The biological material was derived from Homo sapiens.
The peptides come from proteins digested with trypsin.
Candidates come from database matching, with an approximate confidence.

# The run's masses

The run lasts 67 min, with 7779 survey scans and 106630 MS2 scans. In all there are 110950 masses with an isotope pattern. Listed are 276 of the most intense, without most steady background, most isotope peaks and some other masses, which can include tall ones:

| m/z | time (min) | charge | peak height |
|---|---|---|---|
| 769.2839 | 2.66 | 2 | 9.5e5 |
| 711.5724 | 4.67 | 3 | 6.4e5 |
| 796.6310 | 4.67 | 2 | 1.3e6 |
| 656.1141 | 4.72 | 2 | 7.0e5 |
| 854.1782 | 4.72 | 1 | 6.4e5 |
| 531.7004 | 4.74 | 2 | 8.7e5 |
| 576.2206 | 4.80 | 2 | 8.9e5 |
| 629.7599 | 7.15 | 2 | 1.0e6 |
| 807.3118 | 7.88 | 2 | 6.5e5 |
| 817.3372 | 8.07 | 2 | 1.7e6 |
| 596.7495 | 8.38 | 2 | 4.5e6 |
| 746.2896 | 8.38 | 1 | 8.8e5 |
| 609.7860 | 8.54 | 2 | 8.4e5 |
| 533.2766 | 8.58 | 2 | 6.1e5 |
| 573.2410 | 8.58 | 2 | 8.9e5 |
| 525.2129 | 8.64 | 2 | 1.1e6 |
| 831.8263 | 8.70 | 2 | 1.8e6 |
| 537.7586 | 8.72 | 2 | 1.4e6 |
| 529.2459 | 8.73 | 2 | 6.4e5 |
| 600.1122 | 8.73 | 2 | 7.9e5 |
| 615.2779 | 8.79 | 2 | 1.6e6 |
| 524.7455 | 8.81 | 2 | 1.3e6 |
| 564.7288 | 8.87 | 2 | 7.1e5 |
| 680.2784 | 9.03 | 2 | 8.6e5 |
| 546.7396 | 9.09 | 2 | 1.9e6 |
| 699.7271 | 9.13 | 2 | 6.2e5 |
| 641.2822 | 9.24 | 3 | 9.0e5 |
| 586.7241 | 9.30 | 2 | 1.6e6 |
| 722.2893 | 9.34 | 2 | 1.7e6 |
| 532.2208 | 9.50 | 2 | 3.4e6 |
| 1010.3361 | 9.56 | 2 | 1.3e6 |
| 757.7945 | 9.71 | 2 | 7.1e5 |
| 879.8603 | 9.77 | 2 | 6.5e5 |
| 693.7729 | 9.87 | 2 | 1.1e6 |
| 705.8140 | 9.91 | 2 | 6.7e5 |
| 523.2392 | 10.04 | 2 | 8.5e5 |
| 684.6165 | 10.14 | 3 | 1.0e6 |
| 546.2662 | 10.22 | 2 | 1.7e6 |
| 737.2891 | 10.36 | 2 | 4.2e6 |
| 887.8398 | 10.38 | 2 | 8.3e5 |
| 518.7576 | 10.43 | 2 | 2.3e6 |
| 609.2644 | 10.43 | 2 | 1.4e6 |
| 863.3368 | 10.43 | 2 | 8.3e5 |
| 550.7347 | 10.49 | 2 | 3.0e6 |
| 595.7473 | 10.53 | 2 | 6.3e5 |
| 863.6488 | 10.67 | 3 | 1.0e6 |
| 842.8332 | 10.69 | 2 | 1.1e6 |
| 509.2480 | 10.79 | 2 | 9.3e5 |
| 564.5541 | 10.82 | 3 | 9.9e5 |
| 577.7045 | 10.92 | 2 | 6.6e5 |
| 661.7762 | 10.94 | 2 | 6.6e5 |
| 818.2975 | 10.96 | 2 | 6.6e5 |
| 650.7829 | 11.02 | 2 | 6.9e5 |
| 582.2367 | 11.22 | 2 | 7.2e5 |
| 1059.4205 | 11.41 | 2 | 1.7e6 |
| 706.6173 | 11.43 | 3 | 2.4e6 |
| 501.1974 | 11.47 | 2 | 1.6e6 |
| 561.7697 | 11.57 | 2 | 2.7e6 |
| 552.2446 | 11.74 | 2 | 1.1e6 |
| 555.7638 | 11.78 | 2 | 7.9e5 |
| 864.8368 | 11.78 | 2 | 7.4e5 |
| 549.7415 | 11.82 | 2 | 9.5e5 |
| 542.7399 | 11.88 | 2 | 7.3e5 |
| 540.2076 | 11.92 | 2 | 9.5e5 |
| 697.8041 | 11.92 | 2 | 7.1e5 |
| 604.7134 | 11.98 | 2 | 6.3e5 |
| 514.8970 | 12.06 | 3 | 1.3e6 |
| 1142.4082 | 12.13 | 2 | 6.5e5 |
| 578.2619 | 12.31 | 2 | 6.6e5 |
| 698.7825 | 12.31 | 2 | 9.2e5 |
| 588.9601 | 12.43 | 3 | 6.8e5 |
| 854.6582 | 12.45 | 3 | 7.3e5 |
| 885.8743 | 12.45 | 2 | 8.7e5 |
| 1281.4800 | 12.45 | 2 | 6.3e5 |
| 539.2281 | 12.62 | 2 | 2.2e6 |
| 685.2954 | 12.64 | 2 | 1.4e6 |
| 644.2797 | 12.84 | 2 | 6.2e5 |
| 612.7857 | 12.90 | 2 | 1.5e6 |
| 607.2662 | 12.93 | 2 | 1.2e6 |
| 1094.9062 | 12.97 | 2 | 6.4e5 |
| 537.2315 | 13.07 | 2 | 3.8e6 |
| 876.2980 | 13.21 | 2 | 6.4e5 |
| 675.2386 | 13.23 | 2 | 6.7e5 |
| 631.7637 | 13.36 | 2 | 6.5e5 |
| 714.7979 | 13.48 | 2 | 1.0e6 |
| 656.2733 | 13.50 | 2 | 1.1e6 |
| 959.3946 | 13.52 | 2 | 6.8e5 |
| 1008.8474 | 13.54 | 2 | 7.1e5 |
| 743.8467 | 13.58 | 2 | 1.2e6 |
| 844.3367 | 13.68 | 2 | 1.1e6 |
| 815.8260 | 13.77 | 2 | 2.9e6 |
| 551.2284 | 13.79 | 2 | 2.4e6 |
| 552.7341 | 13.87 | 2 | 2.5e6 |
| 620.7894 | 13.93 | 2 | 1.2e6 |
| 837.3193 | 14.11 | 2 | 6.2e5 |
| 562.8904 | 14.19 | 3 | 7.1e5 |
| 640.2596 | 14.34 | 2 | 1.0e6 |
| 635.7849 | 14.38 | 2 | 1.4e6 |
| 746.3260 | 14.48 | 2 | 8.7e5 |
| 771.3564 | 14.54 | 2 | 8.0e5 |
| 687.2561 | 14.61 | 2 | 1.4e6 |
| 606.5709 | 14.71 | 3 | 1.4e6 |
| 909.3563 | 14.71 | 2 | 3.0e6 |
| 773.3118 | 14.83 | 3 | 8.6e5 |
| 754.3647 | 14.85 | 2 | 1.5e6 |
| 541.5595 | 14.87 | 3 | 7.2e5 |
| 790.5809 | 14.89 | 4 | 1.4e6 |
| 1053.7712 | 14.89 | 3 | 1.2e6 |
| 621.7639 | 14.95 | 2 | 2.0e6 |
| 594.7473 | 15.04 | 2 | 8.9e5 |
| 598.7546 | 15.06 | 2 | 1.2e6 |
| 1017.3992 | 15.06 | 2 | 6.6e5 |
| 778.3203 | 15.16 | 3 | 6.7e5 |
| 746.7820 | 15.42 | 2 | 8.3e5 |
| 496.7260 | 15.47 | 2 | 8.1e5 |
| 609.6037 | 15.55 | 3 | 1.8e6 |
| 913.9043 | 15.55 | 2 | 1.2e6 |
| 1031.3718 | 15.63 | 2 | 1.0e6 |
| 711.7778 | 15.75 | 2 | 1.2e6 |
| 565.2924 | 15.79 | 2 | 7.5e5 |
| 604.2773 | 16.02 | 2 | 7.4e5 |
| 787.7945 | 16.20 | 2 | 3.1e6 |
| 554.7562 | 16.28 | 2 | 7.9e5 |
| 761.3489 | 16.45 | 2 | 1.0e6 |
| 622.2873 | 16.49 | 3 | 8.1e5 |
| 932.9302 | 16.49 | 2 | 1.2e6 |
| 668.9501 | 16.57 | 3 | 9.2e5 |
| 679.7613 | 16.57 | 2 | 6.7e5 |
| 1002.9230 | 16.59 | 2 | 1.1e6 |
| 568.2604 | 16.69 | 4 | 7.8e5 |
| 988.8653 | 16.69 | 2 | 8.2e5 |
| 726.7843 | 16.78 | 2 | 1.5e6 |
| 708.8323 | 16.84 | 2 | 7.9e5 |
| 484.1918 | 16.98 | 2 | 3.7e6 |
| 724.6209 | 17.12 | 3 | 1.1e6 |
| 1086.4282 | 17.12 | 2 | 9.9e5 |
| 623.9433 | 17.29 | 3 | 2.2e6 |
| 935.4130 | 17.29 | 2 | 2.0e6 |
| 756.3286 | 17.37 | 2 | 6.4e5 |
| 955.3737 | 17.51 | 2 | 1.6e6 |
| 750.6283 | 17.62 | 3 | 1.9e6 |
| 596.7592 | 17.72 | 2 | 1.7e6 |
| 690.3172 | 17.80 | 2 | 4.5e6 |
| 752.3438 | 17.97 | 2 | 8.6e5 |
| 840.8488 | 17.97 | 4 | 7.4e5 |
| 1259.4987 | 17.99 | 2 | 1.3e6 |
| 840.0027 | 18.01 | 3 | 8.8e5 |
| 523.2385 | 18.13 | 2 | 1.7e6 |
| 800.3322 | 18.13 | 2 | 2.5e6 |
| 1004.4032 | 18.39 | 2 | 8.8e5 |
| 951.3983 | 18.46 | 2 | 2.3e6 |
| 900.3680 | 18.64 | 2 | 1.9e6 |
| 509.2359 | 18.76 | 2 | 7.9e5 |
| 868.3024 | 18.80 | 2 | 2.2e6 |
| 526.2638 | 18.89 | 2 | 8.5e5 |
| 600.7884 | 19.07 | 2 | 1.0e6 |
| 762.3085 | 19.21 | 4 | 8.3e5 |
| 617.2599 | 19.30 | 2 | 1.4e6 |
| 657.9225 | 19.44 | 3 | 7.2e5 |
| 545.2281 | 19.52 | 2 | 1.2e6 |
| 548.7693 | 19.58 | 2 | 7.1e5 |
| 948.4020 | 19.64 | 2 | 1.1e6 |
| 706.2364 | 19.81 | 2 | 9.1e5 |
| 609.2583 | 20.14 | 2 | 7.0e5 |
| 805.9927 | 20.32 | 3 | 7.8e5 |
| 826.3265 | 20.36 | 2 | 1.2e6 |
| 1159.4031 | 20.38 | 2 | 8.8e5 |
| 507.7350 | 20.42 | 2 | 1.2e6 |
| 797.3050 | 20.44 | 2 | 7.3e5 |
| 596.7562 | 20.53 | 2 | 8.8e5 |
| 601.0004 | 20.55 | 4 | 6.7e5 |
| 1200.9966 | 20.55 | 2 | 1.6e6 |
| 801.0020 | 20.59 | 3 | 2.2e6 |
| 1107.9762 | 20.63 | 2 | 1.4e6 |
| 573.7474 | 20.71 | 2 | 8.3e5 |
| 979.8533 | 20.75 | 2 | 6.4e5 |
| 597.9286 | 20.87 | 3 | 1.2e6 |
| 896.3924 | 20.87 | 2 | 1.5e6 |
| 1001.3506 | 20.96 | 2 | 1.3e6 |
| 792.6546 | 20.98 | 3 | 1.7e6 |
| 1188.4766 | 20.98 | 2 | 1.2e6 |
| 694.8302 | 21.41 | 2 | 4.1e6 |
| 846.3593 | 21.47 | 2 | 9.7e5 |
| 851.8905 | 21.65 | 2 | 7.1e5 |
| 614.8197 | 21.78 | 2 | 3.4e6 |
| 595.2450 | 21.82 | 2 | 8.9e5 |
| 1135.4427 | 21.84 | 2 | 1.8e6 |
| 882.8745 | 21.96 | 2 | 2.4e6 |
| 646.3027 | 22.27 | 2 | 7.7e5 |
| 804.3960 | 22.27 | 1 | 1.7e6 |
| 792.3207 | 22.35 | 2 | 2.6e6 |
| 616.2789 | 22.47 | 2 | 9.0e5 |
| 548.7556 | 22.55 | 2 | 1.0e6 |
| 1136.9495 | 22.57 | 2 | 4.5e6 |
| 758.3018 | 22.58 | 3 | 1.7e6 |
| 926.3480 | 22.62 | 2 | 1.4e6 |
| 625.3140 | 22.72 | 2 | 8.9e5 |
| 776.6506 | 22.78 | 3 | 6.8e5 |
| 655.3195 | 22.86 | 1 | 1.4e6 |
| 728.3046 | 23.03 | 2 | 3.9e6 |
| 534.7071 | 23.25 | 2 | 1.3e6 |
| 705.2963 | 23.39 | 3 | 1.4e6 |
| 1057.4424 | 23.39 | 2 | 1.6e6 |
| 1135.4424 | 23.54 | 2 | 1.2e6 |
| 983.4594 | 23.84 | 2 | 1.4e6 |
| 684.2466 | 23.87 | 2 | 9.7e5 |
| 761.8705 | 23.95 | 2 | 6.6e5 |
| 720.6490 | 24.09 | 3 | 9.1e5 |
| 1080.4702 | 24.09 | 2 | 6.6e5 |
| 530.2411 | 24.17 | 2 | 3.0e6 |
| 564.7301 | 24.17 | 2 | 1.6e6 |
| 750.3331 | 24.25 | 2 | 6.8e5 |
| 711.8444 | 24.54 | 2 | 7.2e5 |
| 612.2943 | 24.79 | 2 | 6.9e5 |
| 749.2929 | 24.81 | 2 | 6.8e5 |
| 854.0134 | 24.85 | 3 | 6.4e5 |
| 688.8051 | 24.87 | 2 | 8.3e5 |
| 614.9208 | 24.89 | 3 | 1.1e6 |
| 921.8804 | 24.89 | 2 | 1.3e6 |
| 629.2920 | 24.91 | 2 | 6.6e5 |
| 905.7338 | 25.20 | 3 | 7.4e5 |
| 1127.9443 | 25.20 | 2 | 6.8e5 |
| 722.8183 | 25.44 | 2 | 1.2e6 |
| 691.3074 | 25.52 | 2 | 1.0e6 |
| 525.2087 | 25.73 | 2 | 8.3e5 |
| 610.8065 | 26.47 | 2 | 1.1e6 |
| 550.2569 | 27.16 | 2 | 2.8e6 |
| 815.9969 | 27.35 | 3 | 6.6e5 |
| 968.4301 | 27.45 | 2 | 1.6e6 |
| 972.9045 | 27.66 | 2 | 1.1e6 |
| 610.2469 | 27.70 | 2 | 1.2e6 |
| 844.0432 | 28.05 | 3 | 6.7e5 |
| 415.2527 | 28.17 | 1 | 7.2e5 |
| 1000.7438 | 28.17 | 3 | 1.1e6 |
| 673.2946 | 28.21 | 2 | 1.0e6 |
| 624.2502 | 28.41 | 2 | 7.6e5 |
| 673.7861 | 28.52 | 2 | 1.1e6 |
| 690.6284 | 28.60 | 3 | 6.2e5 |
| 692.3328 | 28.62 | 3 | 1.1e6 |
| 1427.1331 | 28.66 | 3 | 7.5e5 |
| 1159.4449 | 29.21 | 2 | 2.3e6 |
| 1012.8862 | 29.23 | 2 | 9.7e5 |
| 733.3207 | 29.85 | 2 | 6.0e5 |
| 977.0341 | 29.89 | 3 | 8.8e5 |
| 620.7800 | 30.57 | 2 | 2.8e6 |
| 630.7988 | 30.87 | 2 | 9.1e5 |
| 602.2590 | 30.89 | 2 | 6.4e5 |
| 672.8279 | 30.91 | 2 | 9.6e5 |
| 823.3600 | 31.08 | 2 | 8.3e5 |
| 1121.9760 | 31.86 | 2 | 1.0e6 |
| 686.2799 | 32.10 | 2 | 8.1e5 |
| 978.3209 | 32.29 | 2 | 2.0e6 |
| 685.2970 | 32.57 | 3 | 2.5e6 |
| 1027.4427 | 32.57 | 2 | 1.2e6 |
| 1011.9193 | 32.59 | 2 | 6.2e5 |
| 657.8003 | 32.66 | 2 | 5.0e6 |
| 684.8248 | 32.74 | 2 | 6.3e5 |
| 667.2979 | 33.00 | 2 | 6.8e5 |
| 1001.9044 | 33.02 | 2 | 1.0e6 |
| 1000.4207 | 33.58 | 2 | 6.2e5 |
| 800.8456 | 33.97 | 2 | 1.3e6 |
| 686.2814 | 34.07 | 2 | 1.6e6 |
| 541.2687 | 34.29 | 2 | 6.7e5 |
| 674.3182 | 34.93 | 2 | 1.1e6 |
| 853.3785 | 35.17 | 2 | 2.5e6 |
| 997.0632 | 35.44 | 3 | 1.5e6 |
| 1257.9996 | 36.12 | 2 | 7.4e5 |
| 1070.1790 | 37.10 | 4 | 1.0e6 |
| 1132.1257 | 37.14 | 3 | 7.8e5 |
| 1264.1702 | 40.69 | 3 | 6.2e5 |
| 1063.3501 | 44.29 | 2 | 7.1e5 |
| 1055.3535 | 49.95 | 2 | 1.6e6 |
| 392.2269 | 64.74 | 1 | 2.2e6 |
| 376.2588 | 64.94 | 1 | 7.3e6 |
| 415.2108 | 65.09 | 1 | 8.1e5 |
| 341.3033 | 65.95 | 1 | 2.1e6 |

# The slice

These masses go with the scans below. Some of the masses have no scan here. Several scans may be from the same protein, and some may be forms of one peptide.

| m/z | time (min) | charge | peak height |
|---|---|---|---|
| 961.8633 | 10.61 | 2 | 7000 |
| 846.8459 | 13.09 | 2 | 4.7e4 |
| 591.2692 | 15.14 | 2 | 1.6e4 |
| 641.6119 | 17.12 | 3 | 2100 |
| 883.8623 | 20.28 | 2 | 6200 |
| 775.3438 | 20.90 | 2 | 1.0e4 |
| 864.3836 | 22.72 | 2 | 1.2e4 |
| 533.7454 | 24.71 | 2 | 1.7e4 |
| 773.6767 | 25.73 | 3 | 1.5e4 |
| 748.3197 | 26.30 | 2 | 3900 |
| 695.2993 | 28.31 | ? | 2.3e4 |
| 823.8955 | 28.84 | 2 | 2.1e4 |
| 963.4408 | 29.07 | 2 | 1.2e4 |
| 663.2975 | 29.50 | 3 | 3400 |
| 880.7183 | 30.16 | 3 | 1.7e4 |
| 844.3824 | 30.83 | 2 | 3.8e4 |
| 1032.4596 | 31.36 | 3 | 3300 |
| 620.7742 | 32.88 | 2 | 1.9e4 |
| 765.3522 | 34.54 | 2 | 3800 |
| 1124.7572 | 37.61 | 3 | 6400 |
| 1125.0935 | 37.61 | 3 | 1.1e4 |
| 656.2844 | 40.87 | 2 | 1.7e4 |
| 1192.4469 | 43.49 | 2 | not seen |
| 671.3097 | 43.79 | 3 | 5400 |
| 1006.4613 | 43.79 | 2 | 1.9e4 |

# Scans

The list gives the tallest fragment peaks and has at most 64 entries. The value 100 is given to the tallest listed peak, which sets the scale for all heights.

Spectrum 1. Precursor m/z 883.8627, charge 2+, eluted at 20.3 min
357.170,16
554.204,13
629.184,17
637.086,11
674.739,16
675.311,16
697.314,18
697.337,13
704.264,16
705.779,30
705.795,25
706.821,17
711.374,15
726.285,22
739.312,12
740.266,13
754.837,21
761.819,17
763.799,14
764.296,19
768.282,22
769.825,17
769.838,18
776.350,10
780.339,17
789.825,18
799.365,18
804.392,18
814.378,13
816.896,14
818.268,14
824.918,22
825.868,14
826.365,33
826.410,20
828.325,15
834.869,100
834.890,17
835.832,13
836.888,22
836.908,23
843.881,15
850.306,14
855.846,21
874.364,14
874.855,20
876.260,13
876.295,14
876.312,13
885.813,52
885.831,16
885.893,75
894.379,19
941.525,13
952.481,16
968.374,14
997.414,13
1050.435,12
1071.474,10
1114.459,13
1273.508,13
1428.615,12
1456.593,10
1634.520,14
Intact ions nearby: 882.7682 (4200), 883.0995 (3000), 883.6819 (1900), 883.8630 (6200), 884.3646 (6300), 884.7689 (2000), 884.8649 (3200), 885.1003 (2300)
Assignments:
m/z 768.282: y(6)
m/z 968.374: y(8)
m/z 705.779: y(12)^2
m/z 357.170: b(3)
m/z 799.365: y(7)-H3PO4
m/z 1114.459: y(10)-H3PO4
m/z 834.869: prec-H3PO4^2
m/z 874.855: prec-H2O^2
Ranked matches:
- IQDPTEDAEAEDT[Phospho]PR, fairly confident, 90%
From: Isoform 5 of Histone-lysine N-methyltransferase NSD2 (NSD2, O96028-5) (or a close relative)

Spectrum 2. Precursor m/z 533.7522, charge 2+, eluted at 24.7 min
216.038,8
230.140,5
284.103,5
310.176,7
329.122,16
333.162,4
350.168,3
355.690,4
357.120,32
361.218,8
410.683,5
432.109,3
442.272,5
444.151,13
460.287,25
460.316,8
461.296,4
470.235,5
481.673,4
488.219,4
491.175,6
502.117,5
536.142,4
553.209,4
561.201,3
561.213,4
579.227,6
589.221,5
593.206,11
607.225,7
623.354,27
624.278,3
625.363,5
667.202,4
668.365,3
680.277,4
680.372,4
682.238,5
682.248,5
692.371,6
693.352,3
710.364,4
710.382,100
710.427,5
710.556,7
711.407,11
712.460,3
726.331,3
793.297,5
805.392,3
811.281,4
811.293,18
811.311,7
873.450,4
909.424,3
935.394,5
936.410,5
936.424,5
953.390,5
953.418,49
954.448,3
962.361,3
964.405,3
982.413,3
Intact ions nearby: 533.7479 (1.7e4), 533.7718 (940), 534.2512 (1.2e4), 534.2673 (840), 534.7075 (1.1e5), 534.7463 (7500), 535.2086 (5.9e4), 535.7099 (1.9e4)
Assignments:
m/z 361.218: y(3)
m/z 460.287: y(4)
m/z 623.354: y(5)
m/z 710.382: y(6)
m/z 355.690: y(6)^2
m/z 953.418: y(7)
m/z 357.120: b(2)
m/z 444.151: b(3)
m/z 607.225: b(4)
m/z 442.272: y(4)-H2O
m/z 692.371: y(6)-H2O
m/z 693.352: y(6)-NH3
m/z 935.394: y(7)-H2O
m/z 329.122: a(2)
m/z 350.168: int. SYV
Ranked matches:
- IY[Phospho]SYVVSR, confident, 99%
From: FAS-associated factor 2 (FAF2, Q96CS3)

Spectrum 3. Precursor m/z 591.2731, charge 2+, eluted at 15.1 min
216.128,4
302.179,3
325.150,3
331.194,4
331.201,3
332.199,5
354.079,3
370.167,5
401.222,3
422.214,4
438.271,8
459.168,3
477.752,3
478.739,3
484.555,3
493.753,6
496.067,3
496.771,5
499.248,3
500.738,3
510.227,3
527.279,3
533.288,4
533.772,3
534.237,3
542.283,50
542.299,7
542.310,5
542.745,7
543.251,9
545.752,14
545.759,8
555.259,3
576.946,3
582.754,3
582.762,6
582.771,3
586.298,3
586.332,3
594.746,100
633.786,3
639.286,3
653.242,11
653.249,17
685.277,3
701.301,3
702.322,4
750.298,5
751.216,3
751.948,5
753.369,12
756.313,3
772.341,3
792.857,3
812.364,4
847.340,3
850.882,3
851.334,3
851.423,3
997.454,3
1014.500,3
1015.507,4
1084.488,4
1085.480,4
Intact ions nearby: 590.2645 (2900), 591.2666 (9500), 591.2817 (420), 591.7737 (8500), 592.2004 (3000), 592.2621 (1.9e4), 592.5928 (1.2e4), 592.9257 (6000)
Assignments:
m/z 331.201: y(3)
m/z 812.364: y(6)
m/z 997.454: y(8)
m/z 1084.488: y(9)
m/z 542.745: y(9)^2
m/z 370.167: b(4)
m/z 851.334: b(7)
m/z 586.298: y(5)-H3PO4
m/z 493.753: y(9)-H3PO4^2
m/z 534.237: y(9)-NH3^2
m/z 753.369: b(7)-H3PO4
m/z 542.283: prec-H3PO4^2
m/z 582.754: prec-NH3^2
m/z 543.251: y(9)^2 M+1
Ranked matches:
- PSANKWS[Phospho]PSK, fairly confident, 95%
From: Junctophilin-1 (JPH1, Q9HDC5)

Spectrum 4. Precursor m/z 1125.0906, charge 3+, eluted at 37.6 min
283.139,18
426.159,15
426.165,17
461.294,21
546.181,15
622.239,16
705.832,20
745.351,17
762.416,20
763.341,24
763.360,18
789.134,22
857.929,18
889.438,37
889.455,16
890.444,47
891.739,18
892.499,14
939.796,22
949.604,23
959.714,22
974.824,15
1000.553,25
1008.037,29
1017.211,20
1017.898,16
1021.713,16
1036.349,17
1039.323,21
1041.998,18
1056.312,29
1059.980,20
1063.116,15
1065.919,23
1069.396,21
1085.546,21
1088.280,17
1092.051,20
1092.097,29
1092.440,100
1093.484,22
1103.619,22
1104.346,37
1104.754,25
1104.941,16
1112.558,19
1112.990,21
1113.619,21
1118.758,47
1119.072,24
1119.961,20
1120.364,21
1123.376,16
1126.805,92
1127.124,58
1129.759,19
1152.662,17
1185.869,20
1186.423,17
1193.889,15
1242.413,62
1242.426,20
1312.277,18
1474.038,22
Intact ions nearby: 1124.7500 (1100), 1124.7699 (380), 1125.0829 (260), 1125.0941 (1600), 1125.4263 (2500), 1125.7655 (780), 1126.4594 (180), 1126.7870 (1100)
Assignments: nothing assigned
Ranked matches: no reliable match

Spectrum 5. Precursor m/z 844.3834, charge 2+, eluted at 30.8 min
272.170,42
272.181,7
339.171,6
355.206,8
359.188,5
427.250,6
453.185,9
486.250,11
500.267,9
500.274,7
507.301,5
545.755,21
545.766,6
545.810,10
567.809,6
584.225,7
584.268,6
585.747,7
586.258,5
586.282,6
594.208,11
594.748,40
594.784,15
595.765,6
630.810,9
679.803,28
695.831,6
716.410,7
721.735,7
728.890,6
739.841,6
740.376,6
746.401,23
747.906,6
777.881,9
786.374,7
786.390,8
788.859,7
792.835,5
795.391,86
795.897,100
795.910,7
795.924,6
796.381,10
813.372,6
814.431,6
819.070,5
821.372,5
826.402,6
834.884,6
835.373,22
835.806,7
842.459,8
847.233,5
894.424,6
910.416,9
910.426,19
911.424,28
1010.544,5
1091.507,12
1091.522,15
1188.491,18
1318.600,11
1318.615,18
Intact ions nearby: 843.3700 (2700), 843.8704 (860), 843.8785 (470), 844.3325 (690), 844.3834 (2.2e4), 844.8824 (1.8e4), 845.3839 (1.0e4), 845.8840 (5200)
Assignments:
m/z 272.170: y(2)
m/z 453.185: y(3)
m/z 584.225: y(4)
m/z 813.372: y(6)
m/z 910.426: y(7)
m/z 1188.491: y(9)
m/z 594.748: y(9)^2
m/z 679.803: y(11)^2
m/z 500.274: b(5)
m/z 355.206: y(3)-H3PO4
m/z 486.250: y(4)-H3PO4
m/z 545.755: y(9)-H3PO4^2
m/z 585.747: y(9)-H2O^2
m/z 630.810: y(11)-H3PO4^2
m/z 1318.615: b(12)-H3PO4
m/z 795.391: prec-H3PO4^2
m/z 835.373: prec-H2O^2
m/z 795.897: prec-H3PO4^2 M+1
Ranked matches:
- ISEGLPT[Phospho]PTKMT[Phospho]PR, confident, 98%
From: Retinoblastoma-associated protein (RB1, P06400)

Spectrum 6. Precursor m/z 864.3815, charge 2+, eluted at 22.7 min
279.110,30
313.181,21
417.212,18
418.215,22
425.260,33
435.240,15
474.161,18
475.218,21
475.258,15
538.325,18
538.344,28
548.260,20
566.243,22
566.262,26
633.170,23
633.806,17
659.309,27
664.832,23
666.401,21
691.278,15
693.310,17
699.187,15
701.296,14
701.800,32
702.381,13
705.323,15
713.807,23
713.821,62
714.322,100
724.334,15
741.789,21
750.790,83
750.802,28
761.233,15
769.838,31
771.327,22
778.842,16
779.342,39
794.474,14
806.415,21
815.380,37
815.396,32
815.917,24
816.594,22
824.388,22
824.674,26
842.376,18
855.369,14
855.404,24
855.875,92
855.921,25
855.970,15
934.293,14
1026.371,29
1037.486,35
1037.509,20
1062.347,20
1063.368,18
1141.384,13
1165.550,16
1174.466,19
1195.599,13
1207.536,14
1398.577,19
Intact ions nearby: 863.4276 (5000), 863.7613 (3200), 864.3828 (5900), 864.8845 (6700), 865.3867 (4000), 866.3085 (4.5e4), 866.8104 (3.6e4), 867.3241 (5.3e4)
Assignments:
m/z 425.260: y(3)
m/z 538.344: y(4)
m/z 666.401: y(5)
m/z 794.474: y(6)
m/z 1037.486: y(7)
m/z 1165.550: y(8)
m/z 633.806: y(9)^2
m/z 713.821: y(10)^2
m/z 691.278: b(6)
m/z 934.293: b(7)
m/z 1062.347: b(8)
m/z 769.838: y(11)-NH3^2
m/z 1398.577: b(11)-H2O
m/z 815.396: prec-H3PO4^2
m/z 855.369: prec-H2O^2
m/z 855.875: prec-NH3^2
m/z 633.170: int. C[Carbamidomethyl]TQY[Phospho]
m/z 714.322: y(10)^2 M+1
Ranked matches:
- TAEC[Carbamidomethyl]TQY[Phospho]QQILHR, confident, 99%
From: Calcium-responsive transactivator (SS18L1, O75177)

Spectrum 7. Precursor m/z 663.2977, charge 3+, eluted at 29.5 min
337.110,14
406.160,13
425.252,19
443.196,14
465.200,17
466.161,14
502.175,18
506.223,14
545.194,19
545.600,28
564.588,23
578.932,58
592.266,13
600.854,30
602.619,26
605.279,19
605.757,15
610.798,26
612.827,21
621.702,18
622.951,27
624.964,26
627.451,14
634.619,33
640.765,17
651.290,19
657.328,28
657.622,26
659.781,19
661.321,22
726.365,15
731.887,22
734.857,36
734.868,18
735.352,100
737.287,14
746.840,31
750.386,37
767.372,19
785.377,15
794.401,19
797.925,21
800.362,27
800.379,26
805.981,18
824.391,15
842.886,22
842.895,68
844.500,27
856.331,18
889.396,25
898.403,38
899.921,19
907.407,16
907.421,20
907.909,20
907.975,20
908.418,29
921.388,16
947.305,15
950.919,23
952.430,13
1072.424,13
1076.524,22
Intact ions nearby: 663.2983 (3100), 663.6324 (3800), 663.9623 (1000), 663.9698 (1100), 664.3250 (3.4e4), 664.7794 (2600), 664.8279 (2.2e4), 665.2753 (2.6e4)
Assignments:
m/z 425.252: y(7)^2
m/z 610.798: y(9)^2
m/z 661.321: y(10)^2
m/z 734.857: y(11)^2
m/z 842.886: y(13)^2
m/z 907.407: y(14)^2
m/z 605.279: y(14)^3
m/z 950.919: y(15)^2
m/z 921.388: b(15)^2
m/z 898.403: y(14)-H2O^2
m/z 502.175: b(5)-H2O
m/z 856.331: b(14)-NH3^2
m/z 657.622: prec-NH3^3
m/z 907.909: y(14)^2 M+1
m/z 908.418: y(14)^2 M+2
Ranked matches:
- SSESEFTQY[Phospho]TTHHILK, fairly confident, 95%
From: Protein ITPRID2 (ITPRID2, P28290)

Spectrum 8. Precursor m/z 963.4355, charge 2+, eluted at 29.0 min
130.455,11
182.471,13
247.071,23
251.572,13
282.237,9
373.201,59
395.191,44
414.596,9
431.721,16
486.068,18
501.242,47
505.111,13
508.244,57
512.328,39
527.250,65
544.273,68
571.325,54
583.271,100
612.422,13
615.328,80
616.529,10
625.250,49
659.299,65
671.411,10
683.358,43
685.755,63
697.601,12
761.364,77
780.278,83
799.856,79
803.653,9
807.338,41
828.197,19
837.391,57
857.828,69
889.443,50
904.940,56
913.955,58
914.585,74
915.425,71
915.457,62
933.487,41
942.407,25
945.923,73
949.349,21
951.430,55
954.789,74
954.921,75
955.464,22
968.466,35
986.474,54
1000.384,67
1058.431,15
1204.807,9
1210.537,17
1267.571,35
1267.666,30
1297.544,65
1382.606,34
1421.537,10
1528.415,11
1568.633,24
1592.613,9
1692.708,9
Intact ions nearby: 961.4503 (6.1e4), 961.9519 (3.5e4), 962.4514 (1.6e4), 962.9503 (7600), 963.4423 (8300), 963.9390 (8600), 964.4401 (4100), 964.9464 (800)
Assignments:
m/z 1267.571: y(12)
m/z 1382.606: y(13)
m/z 544.273: b(6)
m/z 659.299: b(7)
m/z 571.325: y(5)-H3PO4
m/z 527.250: b(6)-NH3
m/z 954.921: prec-NH3^2
Ranked matches:
- ASIANSDGPTAGSQT[Phospho]PPFK, tentative, 55%
From: Phosphatase and actin regulator 2 (PHACTR2, O75167), if the peptide is right

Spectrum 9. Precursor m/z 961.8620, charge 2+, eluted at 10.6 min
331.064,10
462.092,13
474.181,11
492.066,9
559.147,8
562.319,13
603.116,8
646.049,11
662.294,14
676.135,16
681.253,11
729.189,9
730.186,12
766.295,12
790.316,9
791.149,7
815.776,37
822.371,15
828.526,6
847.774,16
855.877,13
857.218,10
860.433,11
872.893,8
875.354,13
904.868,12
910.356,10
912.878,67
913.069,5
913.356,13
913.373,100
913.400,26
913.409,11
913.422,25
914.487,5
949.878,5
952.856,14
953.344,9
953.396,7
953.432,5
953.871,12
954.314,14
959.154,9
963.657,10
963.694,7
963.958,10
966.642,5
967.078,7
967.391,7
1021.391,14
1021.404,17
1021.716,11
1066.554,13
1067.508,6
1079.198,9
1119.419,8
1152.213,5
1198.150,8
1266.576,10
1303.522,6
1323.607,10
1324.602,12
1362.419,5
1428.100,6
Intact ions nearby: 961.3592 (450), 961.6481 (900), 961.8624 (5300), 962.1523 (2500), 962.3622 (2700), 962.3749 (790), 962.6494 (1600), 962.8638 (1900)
Assignments:
m/z 562.319: y(5)
m/z 1266.576: y(12)
m/z 1323.607: y(13)
m/z 662.294: y(13)^2
m/z 857.218: b(8)
m/z 815.776: b(16)-H2O^2
m/z 912.878: prec-H3PO4^2
m/z 952.856: prec-H2O^2
m/z 953.344: prec-NH3^2
m/z 913.373: prec-H3PO4^2 M+1
m/z 1324.602: y(13) M+1
Ranked matches:
- HS[Phospho]AGS[Phospho]GAEESNSSSTVQK, tentative, 55%
From: UPF0688 protein C1orf174 (C1orf174, Q8IYL3), if the peptide is right

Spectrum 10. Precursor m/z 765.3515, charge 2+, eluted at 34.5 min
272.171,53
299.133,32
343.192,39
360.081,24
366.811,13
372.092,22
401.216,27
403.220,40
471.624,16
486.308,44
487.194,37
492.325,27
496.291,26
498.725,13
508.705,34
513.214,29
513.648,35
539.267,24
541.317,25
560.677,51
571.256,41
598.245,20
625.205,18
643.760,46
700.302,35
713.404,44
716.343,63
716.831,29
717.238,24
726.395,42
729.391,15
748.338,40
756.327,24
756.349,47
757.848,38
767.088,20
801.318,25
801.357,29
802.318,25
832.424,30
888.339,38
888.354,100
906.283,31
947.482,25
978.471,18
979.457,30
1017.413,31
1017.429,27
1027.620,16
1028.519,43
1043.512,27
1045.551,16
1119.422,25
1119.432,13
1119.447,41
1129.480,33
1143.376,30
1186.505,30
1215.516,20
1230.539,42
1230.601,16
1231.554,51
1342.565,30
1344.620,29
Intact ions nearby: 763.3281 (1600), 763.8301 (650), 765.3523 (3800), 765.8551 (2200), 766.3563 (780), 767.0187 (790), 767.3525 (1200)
Assignments:
m/z 487.194: y(3)
m/z 801.318: y(6)
m/z 888.354: y(7)
m/z 508.705: y(8)^2
m/z 1129.480: y(9)
m/z 1230.539: y(10)
m/z 401.216: b(3)
m/z 729.391: b(6)
m/z 1043.512: b(9)
m/z 496.291: b(4)-H2O
m/z 272.171: a(2)
m/z 756.349: prec-H2O^2
m/z 802.318: y(6) M+1
Ranked matches:
- WLTIQSGEQPY[Phospho]K, fairly confident, 90%
From: NADH dehydrogenase [ubiquinone] iron-sulfur protein 5 (NDUFS5, O43920)

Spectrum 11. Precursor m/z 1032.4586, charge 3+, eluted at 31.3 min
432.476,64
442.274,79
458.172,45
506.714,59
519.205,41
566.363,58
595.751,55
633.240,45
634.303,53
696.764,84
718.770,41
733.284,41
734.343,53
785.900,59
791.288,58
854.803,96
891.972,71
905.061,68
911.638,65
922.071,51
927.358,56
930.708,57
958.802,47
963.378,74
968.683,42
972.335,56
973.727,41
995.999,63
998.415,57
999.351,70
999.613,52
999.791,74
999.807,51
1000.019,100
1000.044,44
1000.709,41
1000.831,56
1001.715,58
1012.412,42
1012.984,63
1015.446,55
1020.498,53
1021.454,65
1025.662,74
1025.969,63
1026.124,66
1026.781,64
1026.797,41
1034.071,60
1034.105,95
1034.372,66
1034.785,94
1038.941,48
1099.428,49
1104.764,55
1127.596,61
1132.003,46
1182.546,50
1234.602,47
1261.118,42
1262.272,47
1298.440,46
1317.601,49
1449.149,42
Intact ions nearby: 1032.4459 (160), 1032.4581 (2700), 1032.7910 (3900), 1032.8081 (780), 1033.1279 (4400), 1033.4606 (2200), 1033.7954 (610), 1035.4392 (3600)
Assignments:
m/z 566.363: y(5)
m/z 1132.003: y(22)^2
m/z 1317.601: y(27)^2
m/z 519.205: b(6)
m/z 633.240: b(8)
m/z 999.807: prec-H3PO4^3
m/z 1026.781: prec-NH3^3
Ranked matches:
- AESSSGGGTVPSSAGILEQGPS[Phospho]PGDGS[Phospho]PPKPK, tentative, 45%
From: Rho GTPase-activating protein 17 (ARHGAP17, Q68EM7), if the peptide is right

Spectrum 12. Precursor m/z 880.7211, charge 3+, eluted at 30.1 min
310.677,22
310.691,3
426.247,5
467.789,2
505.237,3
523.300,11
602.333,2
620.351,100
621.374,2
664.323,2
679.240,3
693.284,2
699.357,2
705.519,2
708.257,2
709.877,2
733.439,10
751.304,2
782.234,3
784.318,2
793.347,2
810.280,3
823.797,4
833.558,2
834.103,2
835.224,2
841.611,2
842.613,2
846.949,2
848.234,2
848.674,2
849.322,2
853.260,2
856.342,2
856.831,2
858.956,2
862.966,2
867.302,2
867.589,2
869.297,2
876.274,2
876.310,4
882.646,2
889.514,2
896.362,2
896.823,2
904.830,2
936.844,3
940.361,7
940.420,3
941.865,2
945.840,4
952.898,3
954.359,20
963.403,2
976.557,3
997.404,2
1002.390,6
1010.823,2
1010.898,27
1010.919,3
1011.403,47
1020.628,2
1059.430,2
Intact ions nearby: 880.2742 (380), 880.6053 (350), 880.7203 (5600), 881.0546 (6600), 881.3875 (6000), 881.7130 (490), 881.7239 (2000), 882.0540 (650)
Assignments:
m/z 426.247: y(4)
m/z 523.300: y(5)
m/z 620.351: y(6)
m/z 310.677: y(6)^2
m/z 733.439: y(7)
m/z 889.514: y(9)
m/z 976.557: y(10)
m/z 679.240: b(12)^2
m/z 876.310: b(16)^2
m/z 904.830: b(17)^2
m/z 954.359: b(18)^2
m/z 1010.898: b(19)^2
m/z 1059.430: b(20)^2
m/z 823.797: b(15)-H2O^2
m/z 867.302: b(16)-H2O^2
m/z 945.840: b(18)-NH3^2
m/z 1002.390: b(19)-NH3^2
m/z 1011.403: b(19)^2 M+1
Ranked matches:
- HAASY[Phospho]SSDSENQGSYSGVIPPPPGR, leaning, 80%
- HAASYSSDSENQGSY[Phospho]SGVIPPPPGR, doubtful, 5%
The peaks do not settle the modification site.
From: RalBP1-associated Eps domain-containing protein 1 (REPS1, Q96D71)

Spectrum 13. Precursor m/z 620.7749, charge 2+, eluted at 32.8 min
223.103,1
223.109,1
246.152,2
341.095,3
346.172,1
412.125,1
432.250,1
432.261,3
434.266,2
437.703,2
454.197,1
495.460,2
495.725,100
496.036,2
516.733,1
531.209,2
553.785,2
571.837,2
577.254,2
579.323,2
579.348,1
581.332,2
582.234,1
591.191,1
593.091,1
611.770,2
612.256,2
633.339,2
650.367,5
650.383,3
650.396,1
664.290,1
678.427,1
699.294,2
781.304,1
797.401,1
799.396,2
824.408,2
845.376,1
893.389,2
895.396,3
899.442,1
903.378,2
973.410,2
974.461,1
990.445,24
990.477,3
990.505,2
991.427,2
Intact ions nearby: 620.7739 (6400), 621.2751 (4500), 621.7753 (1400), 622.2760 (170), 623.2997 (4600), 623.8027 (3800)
Assignments:
m/z 246.152: y(2)
m/z 432.261: y(4)
m/z 579.323: y(5)
m/z 650.367: y(6)
m/z 893.389: y(7)
m/z 990.445: y(8)
m/z 495.725: y(8)^2
m/z 577.254: y(9)^2
m/z 591.191: b(4)
m/z 633.339: y(6)-NH3
m/z 973.410: y(8)-NH3
m/z 223.109: a(2)
m/z 611.770: prec-H2O^2
m/z 612.256: prec-NH3^2
m/z 412.125: int. PY[Phospho]A
Ranked matches:
- SYPY[Phospho]AFSVAR, confident, 99%
From: BCL-6 corepressor-like protein 1 (BCORL1, Q5H9F3)

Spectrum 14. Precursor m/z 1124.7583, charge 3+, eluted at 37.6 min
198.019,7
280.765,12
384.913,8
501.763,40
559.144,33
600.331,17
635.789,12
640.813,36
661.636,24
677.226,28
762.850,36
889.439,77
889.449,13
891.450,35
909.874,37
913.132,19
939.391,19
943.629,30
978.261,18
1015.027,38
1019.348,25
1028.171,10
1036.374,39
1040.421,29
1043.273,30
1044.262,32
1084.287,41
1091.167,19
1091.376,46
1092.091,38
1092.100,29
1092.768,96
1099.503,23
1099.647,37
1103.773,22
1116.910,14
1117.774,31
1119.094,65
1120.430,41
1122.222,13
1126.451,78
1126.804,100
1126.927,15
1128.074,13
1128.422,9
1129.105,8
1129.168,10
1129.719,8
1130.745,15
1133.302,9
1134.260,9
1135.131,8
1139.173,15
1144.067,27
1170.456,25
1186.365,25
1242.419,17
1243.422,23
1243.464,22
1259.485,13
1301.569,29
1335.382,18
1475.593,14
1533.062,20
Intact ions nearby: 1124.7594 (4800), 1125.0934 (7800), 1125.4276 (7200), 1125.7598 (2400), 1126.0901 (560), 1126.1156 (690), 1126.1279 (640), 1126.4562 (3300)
Assignments:
m/z 889.439: y(7)
m/z 501.763: y(8)^2
m/z 640.813: y(10)^2
m/z 762.850: y(12)^2
m/z 1036.374: b(8)
m/z 1019.348: b(8)-NH3
m/z 1092.100: prec-H3PO4^3
m/z 1119.094: prec-NH3^3
Ranked matches:
- Y[Phospho]FDTNSEVEEES[Phospho]EEDEDYIPSEDWKK, tentative, 40%
- Y[Phospho]FDTNSEVEEESEEDEDY[Phospho]IPSEDWKK, doubtful, 5%
The peaks do not settle the modification site.
From: Mesoderm induction early response protein 1 (MIER1, Q8N108), if the peptide is right

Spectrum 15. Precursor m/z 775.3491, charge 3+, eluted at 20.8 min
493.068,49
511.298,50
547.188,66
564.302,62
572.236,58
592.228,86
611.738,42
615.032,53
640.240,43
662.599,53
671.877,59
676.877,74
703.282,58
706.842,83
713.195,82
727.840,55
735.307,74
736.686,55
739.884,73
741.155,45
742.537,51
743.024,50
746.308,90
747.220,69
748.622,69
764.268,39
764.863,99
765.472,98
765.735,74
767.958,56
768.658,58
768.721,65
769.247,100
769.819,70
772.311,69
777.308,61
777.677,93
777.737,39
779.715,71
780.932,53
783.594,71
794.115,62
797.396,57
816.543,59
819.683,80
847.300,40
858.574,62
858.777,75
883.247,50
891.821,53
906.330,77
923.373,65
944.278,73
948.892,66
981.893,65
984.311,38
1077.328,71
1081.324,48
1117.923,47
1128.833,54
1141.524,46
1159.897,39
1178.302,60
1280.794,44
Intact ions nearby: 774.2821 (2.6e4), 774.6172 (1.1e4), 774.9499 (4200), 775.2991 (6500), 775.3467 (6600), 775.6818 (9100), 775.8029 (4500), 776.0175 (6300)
Assignments: nothing assigned
Ranked matches: not identified

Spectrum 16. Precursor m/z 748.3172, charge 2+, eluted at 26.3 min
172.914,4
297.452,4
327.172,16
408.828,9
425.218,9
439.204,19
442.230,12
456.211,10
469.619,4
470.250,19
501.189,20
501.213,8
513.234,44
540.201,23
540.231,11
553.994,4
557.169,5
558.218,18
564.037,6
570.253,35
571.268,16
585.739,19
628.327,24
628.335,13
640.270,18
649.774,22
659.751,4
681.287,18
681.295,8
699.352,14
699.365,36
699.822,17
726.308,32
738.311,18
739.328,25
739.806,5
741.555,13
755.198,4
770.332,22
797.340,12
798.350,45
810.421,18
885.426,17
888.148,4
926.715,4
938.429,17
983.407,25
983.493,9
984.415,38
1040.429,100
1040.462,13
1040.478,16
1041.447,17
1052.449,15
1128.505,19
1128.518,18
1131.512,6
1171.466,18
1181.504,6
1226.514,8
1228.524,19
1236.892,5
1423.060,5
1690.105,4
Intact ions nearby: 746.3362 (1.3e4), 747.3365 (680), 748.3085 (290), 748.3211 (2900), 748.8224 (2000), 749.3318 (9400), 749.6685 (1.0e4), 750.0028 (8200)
Assignments: nothing assigned
Ranked matches: no reliable match

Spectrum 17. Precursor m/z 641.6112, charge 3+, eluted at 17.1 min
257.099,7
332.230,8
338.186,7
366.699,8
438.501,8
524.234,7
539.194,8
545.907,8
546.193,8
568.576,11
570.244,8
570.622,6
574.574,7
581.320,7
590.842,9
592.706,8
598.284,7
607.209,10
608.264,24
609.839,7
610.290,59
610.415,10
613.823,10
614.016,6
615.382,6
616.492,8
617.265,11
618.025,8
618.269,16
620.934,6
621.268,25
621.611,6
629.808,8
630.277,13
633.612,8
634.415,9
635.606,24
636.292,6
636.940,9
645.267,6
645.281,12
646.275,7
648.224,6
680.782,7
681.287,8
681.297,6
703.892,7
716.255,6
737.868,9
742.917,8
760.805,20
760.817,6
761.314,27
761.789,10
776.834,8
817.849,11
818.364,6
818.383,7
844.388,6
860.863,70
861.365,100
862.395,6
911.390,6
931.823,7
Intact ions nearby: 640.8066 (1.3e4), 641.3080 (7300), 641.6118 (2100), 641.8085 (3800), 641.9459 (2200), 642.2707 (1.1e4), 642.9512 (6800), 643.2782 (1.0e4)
Assignments:
m/z 648.224: y(4)
m/z 645.281: y(11)^2
m/z 680.782: y(12)^2
m/z 760.805: y(13)^2
m/z 860.863: y(15)^2
m/z 911.390: y(16)^2
m/z 635.606: prec-H2O^3
m/z 681.287: y(12)^2 M+1
m/z 761.314: y(13)^2 M+1
m/z 861.365: y(15)^2 M+1
Ranked matches:
- TTSLC[Carbamidomethyl]AGPSASKNEY[Phospho]EK, fairly confident, 85%
From: Kanadaptin (SLC4A1AP, Q9BWU0)

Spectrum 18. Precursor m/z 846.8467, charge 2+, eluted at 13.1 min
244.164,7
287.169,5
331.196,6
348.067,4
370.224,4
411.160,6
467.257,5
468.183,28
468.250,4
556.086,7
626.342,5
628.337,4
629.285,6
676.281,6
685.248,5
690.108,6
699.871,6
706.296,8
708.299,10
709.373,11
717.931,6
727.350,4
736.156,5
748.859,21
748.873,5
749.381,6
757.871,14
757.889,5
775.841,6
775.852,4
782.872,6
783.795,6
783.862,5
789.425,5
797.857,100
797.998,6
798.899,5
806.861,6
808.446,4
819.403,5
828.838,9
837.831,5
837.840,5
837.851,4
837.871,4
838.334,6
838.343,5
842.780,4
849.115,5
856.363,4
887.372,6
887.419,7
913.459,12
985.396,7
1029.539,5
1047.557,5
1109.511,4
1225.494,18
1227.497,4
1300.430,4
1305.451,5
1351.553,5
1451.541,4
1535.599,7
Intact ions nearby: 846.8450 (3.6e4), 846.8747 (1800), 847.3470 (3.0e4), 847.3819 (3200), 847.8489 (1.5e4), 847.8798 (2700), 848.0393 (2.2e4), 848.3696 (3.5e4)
Assignments:
m/z 244.164: y(2)
m/z 411.160: y(3)
m/z 708.299: y(6)
m/z 1225.494: y(10)
m/z 287.169: b(3)
m/z 468.183: b(4)
m/z 985.396: b(8)
m/z 467.257: b(5)-H3PO4
m/z 887.419: b(8)-H3PO4
m/z 1351.553: b(12)-H3PO4
m/z 676.281: b(12)-H3PO4^2
m/z 797.857: prec-H3PO4^2
m/z 837.840: prec-H2O^2
m/z 838.334: prec-NH3^2
Ranked matches:
- KGTT[Phospho]PPRS[Phospho]PEAS[Phospho]PK, tentative, 45%
From: Junctophilin-1 (JPH1, Q9HDC5), if the peptide is right

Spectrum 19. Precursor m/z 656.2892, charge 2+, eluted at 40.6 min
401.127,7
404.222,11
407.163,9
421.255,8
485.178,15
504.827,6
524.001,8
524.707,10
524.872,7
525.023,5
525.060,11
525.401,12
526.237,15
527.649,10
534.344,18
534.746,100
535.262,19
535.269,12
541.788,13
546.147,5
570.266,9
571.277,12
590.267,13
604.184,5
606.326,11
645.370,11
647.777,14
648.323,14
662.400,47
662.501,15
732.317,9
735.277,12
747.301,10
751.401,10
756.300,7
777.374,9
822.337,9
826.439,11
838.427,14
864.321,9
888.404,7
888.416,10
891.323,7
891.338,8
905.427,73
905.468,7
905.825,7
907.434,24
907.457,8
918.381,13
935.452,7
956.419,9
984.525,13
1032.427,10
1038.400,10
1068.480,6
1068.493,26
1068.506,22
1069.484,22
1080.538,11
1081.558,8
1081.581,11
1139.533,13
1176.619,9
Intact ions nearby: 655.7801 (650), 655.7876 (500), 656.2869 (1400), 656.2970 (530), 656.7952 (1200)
Assignments:
m/z 421.255: y(3)
m/z 534.344: y(4)
m/z 662.400: y(5)
m/z 905.427: y(6)
m/z 1068.493: y(7)
m/z 534.746: y(7)^2
m/z 1139.533: y(8)
m/z 570.266: y(8)^2
m/z 407.163: b(4)
m/z 891.323: b(7)
m/z 1038.400: b(8)
m/z 404.222: y(3)-NH3
m/z 645.370: y(5)-NH3
m/z 888.404: y(6)-NH3
m/z 526.237: y(7)-NH3^2
m/z 590.267: y(9)-NH3^2
m/z 647.777: prec-NH3^2
m/z 485.178: int. Y[Phospho]QL
Ranked matches:
- DGAYY[Phospho]QLFVR, fairly confident, 90%
From: tRNA (34-2'-O)-methyltransferase regulator WDR6 (WDR6, Q9NNW5)

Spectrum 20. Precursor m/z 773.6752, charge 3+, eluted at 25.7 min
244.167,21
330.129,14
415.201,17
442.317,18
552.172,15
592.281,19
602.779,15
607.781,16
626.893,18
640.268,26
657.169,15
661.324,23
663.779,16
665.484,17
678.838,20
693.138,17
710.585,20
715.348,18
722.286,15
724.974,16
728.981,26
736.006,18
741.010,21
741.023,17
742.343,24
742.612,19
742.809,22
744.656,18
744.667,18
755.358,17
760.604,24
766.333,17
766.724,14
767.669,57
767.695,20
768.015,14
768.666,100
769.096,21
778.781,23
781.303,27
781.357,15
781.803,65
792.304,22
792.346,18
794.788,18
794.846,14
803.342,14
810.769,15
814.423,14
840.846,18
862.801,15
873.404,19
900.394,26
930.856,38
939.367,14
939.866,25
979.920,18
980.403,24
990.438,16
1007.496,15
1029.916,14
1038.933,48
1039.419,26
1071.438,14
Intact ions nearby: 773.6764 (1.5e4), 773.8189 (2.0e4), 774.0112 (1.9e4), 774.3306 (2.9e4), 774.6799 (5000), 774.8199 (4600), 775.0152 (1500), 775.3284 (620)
Assignments: nothing assigned
Ranked matches: none found

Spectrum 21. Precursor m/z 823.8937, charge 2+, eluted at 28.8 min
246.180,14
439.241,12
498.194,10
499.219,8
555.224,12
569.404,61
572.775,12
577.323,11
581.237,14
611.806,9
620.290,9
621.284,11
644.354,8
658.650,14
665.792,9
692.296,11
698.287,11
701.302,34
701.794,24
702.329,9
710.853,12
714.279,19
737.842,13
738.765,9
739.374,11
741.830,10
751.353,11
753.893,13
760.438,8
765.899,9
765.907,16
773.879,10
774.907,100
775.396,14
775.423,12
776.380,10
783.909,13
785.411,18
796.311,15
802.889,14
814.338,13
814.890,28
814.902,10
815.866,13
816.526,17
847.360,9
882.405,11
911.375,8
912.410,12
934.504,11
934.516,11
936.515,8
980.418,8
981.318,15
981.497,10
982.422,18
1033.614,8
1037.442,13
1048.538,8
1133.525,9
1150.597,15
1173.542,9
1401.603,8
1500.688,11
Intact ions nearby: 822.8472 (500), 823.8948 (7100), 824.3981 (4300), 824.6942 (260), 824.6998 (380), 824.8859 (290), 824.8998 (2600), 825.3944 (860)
Assignments:
m/z 246.180: y(2)
m/z 569.404: y(5)
m/z 934.504: y(8)
m/z 1048.538: y(9)
m/z 498.194: b(5)
m/z 911.375: b(9)
m/z 1401.603: b(13)
m/z 701.302: b(13)^2
m/z 1500.688: b(14)
m/z 581.237: b(6)-H2O
m/z 980.418: b(10)-H3PO4
m/z 692.296: b(13)-H2O^2
m/z 741.830: b(14)-H2O^2
m/z 774.907: prec-H3PO4^2
m/z 814.890: prec-H2O^2
Ranked matches:
- TGSDHTNPTS[Phospho]PLLVK, fairly confident, 95%
From: RalBP1-associated Eps domain-containing protein 1 (REPS1, Q96D71)

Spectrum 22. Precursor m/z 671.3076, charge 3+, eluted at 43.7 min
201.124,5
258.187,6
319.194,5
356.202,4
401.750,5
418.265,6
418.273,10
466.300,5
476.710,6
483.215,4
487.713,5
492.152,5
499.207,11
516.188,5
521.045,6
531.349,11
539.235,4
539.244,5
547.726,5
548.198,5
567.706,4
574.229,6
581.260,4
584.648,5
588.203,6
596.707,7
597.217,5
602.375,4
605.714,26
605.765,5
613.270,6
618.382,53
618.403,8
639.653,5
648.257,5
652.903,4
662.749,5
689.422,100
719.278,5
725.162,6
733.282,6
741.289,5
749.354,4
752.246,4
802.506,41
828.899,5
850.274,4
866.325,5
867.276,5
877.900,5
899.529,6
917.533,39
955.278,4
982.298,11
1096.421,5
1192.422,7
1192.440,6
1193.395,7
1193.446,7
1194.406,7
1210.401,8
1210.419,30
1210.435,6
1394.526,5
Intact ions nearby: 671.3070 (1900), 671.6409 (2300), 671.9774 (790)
Assignments:
m/z 319.194: y(3)
m/z 418.265: y(4)
m/z 531.349: y(5)
m/z 618.382: y(6)
m/z 689.422: y(7)
m/z 802.506: y(8)
m/z 401.750: y(8)^2
m/z 917.533: y(9)
m/z 877.900: y(16)^2
m/z 752.246: b(6)
m/z 867.276: b(7)
m/z 982.298: b(8)
m/z 548.198: b(9)^2
m/z 1210.419: b(10)
m/z 605.714: b(10)^2
m/z 1394.526: b(12)
m/z 741.289: b(13)^2
m/z 201.124: y(2)-NH3
m/z 899.529: y(9)-H2O
m/z 828.899: y(16)-H3PO4^2
m/z 539.244: b(5)-H3PO4
m/z 499.207: b(9)-H3PO4^2
m/z 1192.422: b(10)-H2O
m/z 1193.395: b(10)-NH3
m/z 596.707: b(10)-H2O^2
m/z 613.270: b(11)-H3PO4^2
m/z 725.162: int. PDS[Phospho]DDD
m/z 1194.406: b(10)-NH3 M+1
Ranked matches:
- EKPDS[Phospho]DDDLDIASLVTAK, confident, 99%
From: Leucine zipper protein 1 (LUZP1, Q86V48)

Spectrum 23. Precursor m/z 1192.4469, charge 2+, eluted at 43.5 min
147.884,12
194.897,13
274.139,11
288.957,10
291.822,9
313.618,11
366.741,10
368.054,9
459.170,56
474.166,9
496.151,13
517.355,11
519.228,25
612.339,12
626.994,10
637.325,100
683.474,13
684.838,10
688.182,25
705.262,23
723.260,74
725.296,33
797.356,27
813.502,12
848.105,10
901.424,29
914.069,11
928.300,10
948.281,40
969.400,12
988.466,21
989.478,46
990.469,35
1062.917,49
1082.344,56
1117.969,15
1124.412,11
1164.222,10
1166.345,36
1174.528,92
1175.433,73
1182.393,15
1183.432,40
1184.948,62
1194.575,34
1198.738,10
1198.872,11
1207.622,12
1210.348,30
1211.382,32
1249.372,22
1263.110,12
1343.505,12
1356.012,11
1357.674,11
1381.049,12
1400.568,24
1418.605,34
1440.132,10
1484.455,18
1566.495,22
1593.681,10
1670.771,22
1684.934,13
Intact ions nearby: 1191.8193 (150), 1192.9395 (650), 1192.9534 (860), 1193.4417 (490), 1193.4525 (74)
Assignments:
m/z 637.325: y(5)
m/z 901.424: y(7)
m/z 988.466: y(8)
m/z 1174.528: y(10)
m/z 1418.605: y(12)
m/z 723.260: b(6)
m/z 1210.348: b(9)
m/z 1400.568: y(12)-H2O
m/z 705.262: b(6)-H2O
m/z 948.281: b(7)-H2O
m/z 1249.372: b(10)-H2O
m/z 1566.495: b(13)-H2O
m/z 1183.432: prec-H2O^2
Ranked matches:
- EMFDAEY[Phospho]DEGESTYFDDLK, fairly confident, 90%
From: Ribosome biogenesis protein BMS1 homolog (BMS1, Q14692)

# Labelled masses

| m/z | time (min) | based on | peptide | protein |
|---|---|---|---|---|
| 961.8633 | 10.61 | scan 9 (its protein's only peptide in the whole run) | HS[Phospho]AGS[Phospho]GAEESNSSSTVQK (uncertain) | C1orf174, if the peptide is right (rests on one peptide) |
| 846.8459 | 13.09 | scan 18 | KGTT[Phospho]PPRS[Phospho]PEAS[Phospho]PK (only a guess) | JPH1, if the peptide is right |
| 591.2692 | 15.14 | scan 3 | PSANKWS[Phospho]PSK | JPH1 |
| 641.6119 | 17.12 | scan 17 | TTSLC[Carbamidomethyl]AGPSASKNEY[Phospho]EK | SLC4A1AP |
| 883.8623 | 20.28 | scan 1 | IQDPTEDAEAEDT[Phospho]PR | NSD2 (or a close relative) |
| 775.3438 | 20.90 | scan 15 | unknown | - |
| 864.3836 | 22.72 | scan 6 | TAEC[Carbamidomethyl]TQY[Phospho]QQILHR | SS18L1 |
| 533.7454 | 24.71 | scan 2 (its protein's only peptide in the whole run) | IY[Phospho]SYVVSR | FAF2 (rests on one peptide) |
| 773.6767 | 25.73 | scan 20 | unknown | - |
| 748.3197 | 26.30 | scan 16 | unknown | - |
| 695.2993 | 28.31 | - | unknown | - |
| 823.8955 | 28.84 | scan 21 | TGSDHTNPTS[Phospho]PLLVK | REPS1 |
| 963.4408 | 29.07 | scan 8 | ASIANSDGPTAGSQT[Phospho]PPFK (uncertain) | PHACTR2, if the peptide is right |
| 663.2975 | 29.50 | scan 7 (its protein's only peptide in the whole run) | SSESEFTQY[Phospho]TTHHILK | ITPRID2 (rests on one peptide) |
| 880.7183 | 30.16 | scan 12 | HAASY[Phospho]SSDSENQGSYSGVIPPPPGR (site uncertain) | REPS1 |
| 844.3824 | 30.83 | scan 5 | ISEGLPT[Phospho]PTKMT[Phospho]PR | RB1 |
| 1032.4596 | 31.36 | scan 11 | AESSSGGGTVPSSAGILEQGPS[Phospho]PGDGS[Phospho]PPKPK (only a guess) | ARHGAP17, if the peptide is right |
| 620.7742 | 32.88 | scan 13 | SYPY[Phospho]AFSVAR | BCORL1 |
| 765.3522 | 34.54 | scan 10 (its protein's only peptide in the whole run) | WLTIQSGEQPY[Phospho]K | NDUFS5 (rests on one peptide) |
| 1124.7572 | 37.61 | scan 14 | Y[Phospho]FDTNSEVEEES[Phospho]EEDEDYIPSEDWKK (only a guess) | MIER1, if the peptide is right |
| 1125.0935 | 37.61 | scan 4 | unknown | - |
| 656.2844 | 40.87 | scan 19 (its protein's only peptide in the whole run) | DGAYY[Phospho]QLFVR | WDR6 (rests on one peptide) |
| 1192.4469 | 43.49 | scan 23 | EMFDAEY[Phospho]DEGESTYFDDLK | BMS1 |
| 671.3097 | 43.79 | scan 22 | EKPDS[Phospho]DDDLDIASLVTAK | LUZP1 |
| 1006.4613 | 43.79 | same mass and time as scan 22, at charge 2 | EKPDS[Phospho]DDDLDIASLVTAK | LUZP1 |

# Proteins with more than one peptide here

- Scans 12 and 21: 2 peptides of RalBP1-associated Eps domain-containing protein 1 (REPS1, Q96D71). These scans cover residues 112-136 and 473-487 of its 796 residues.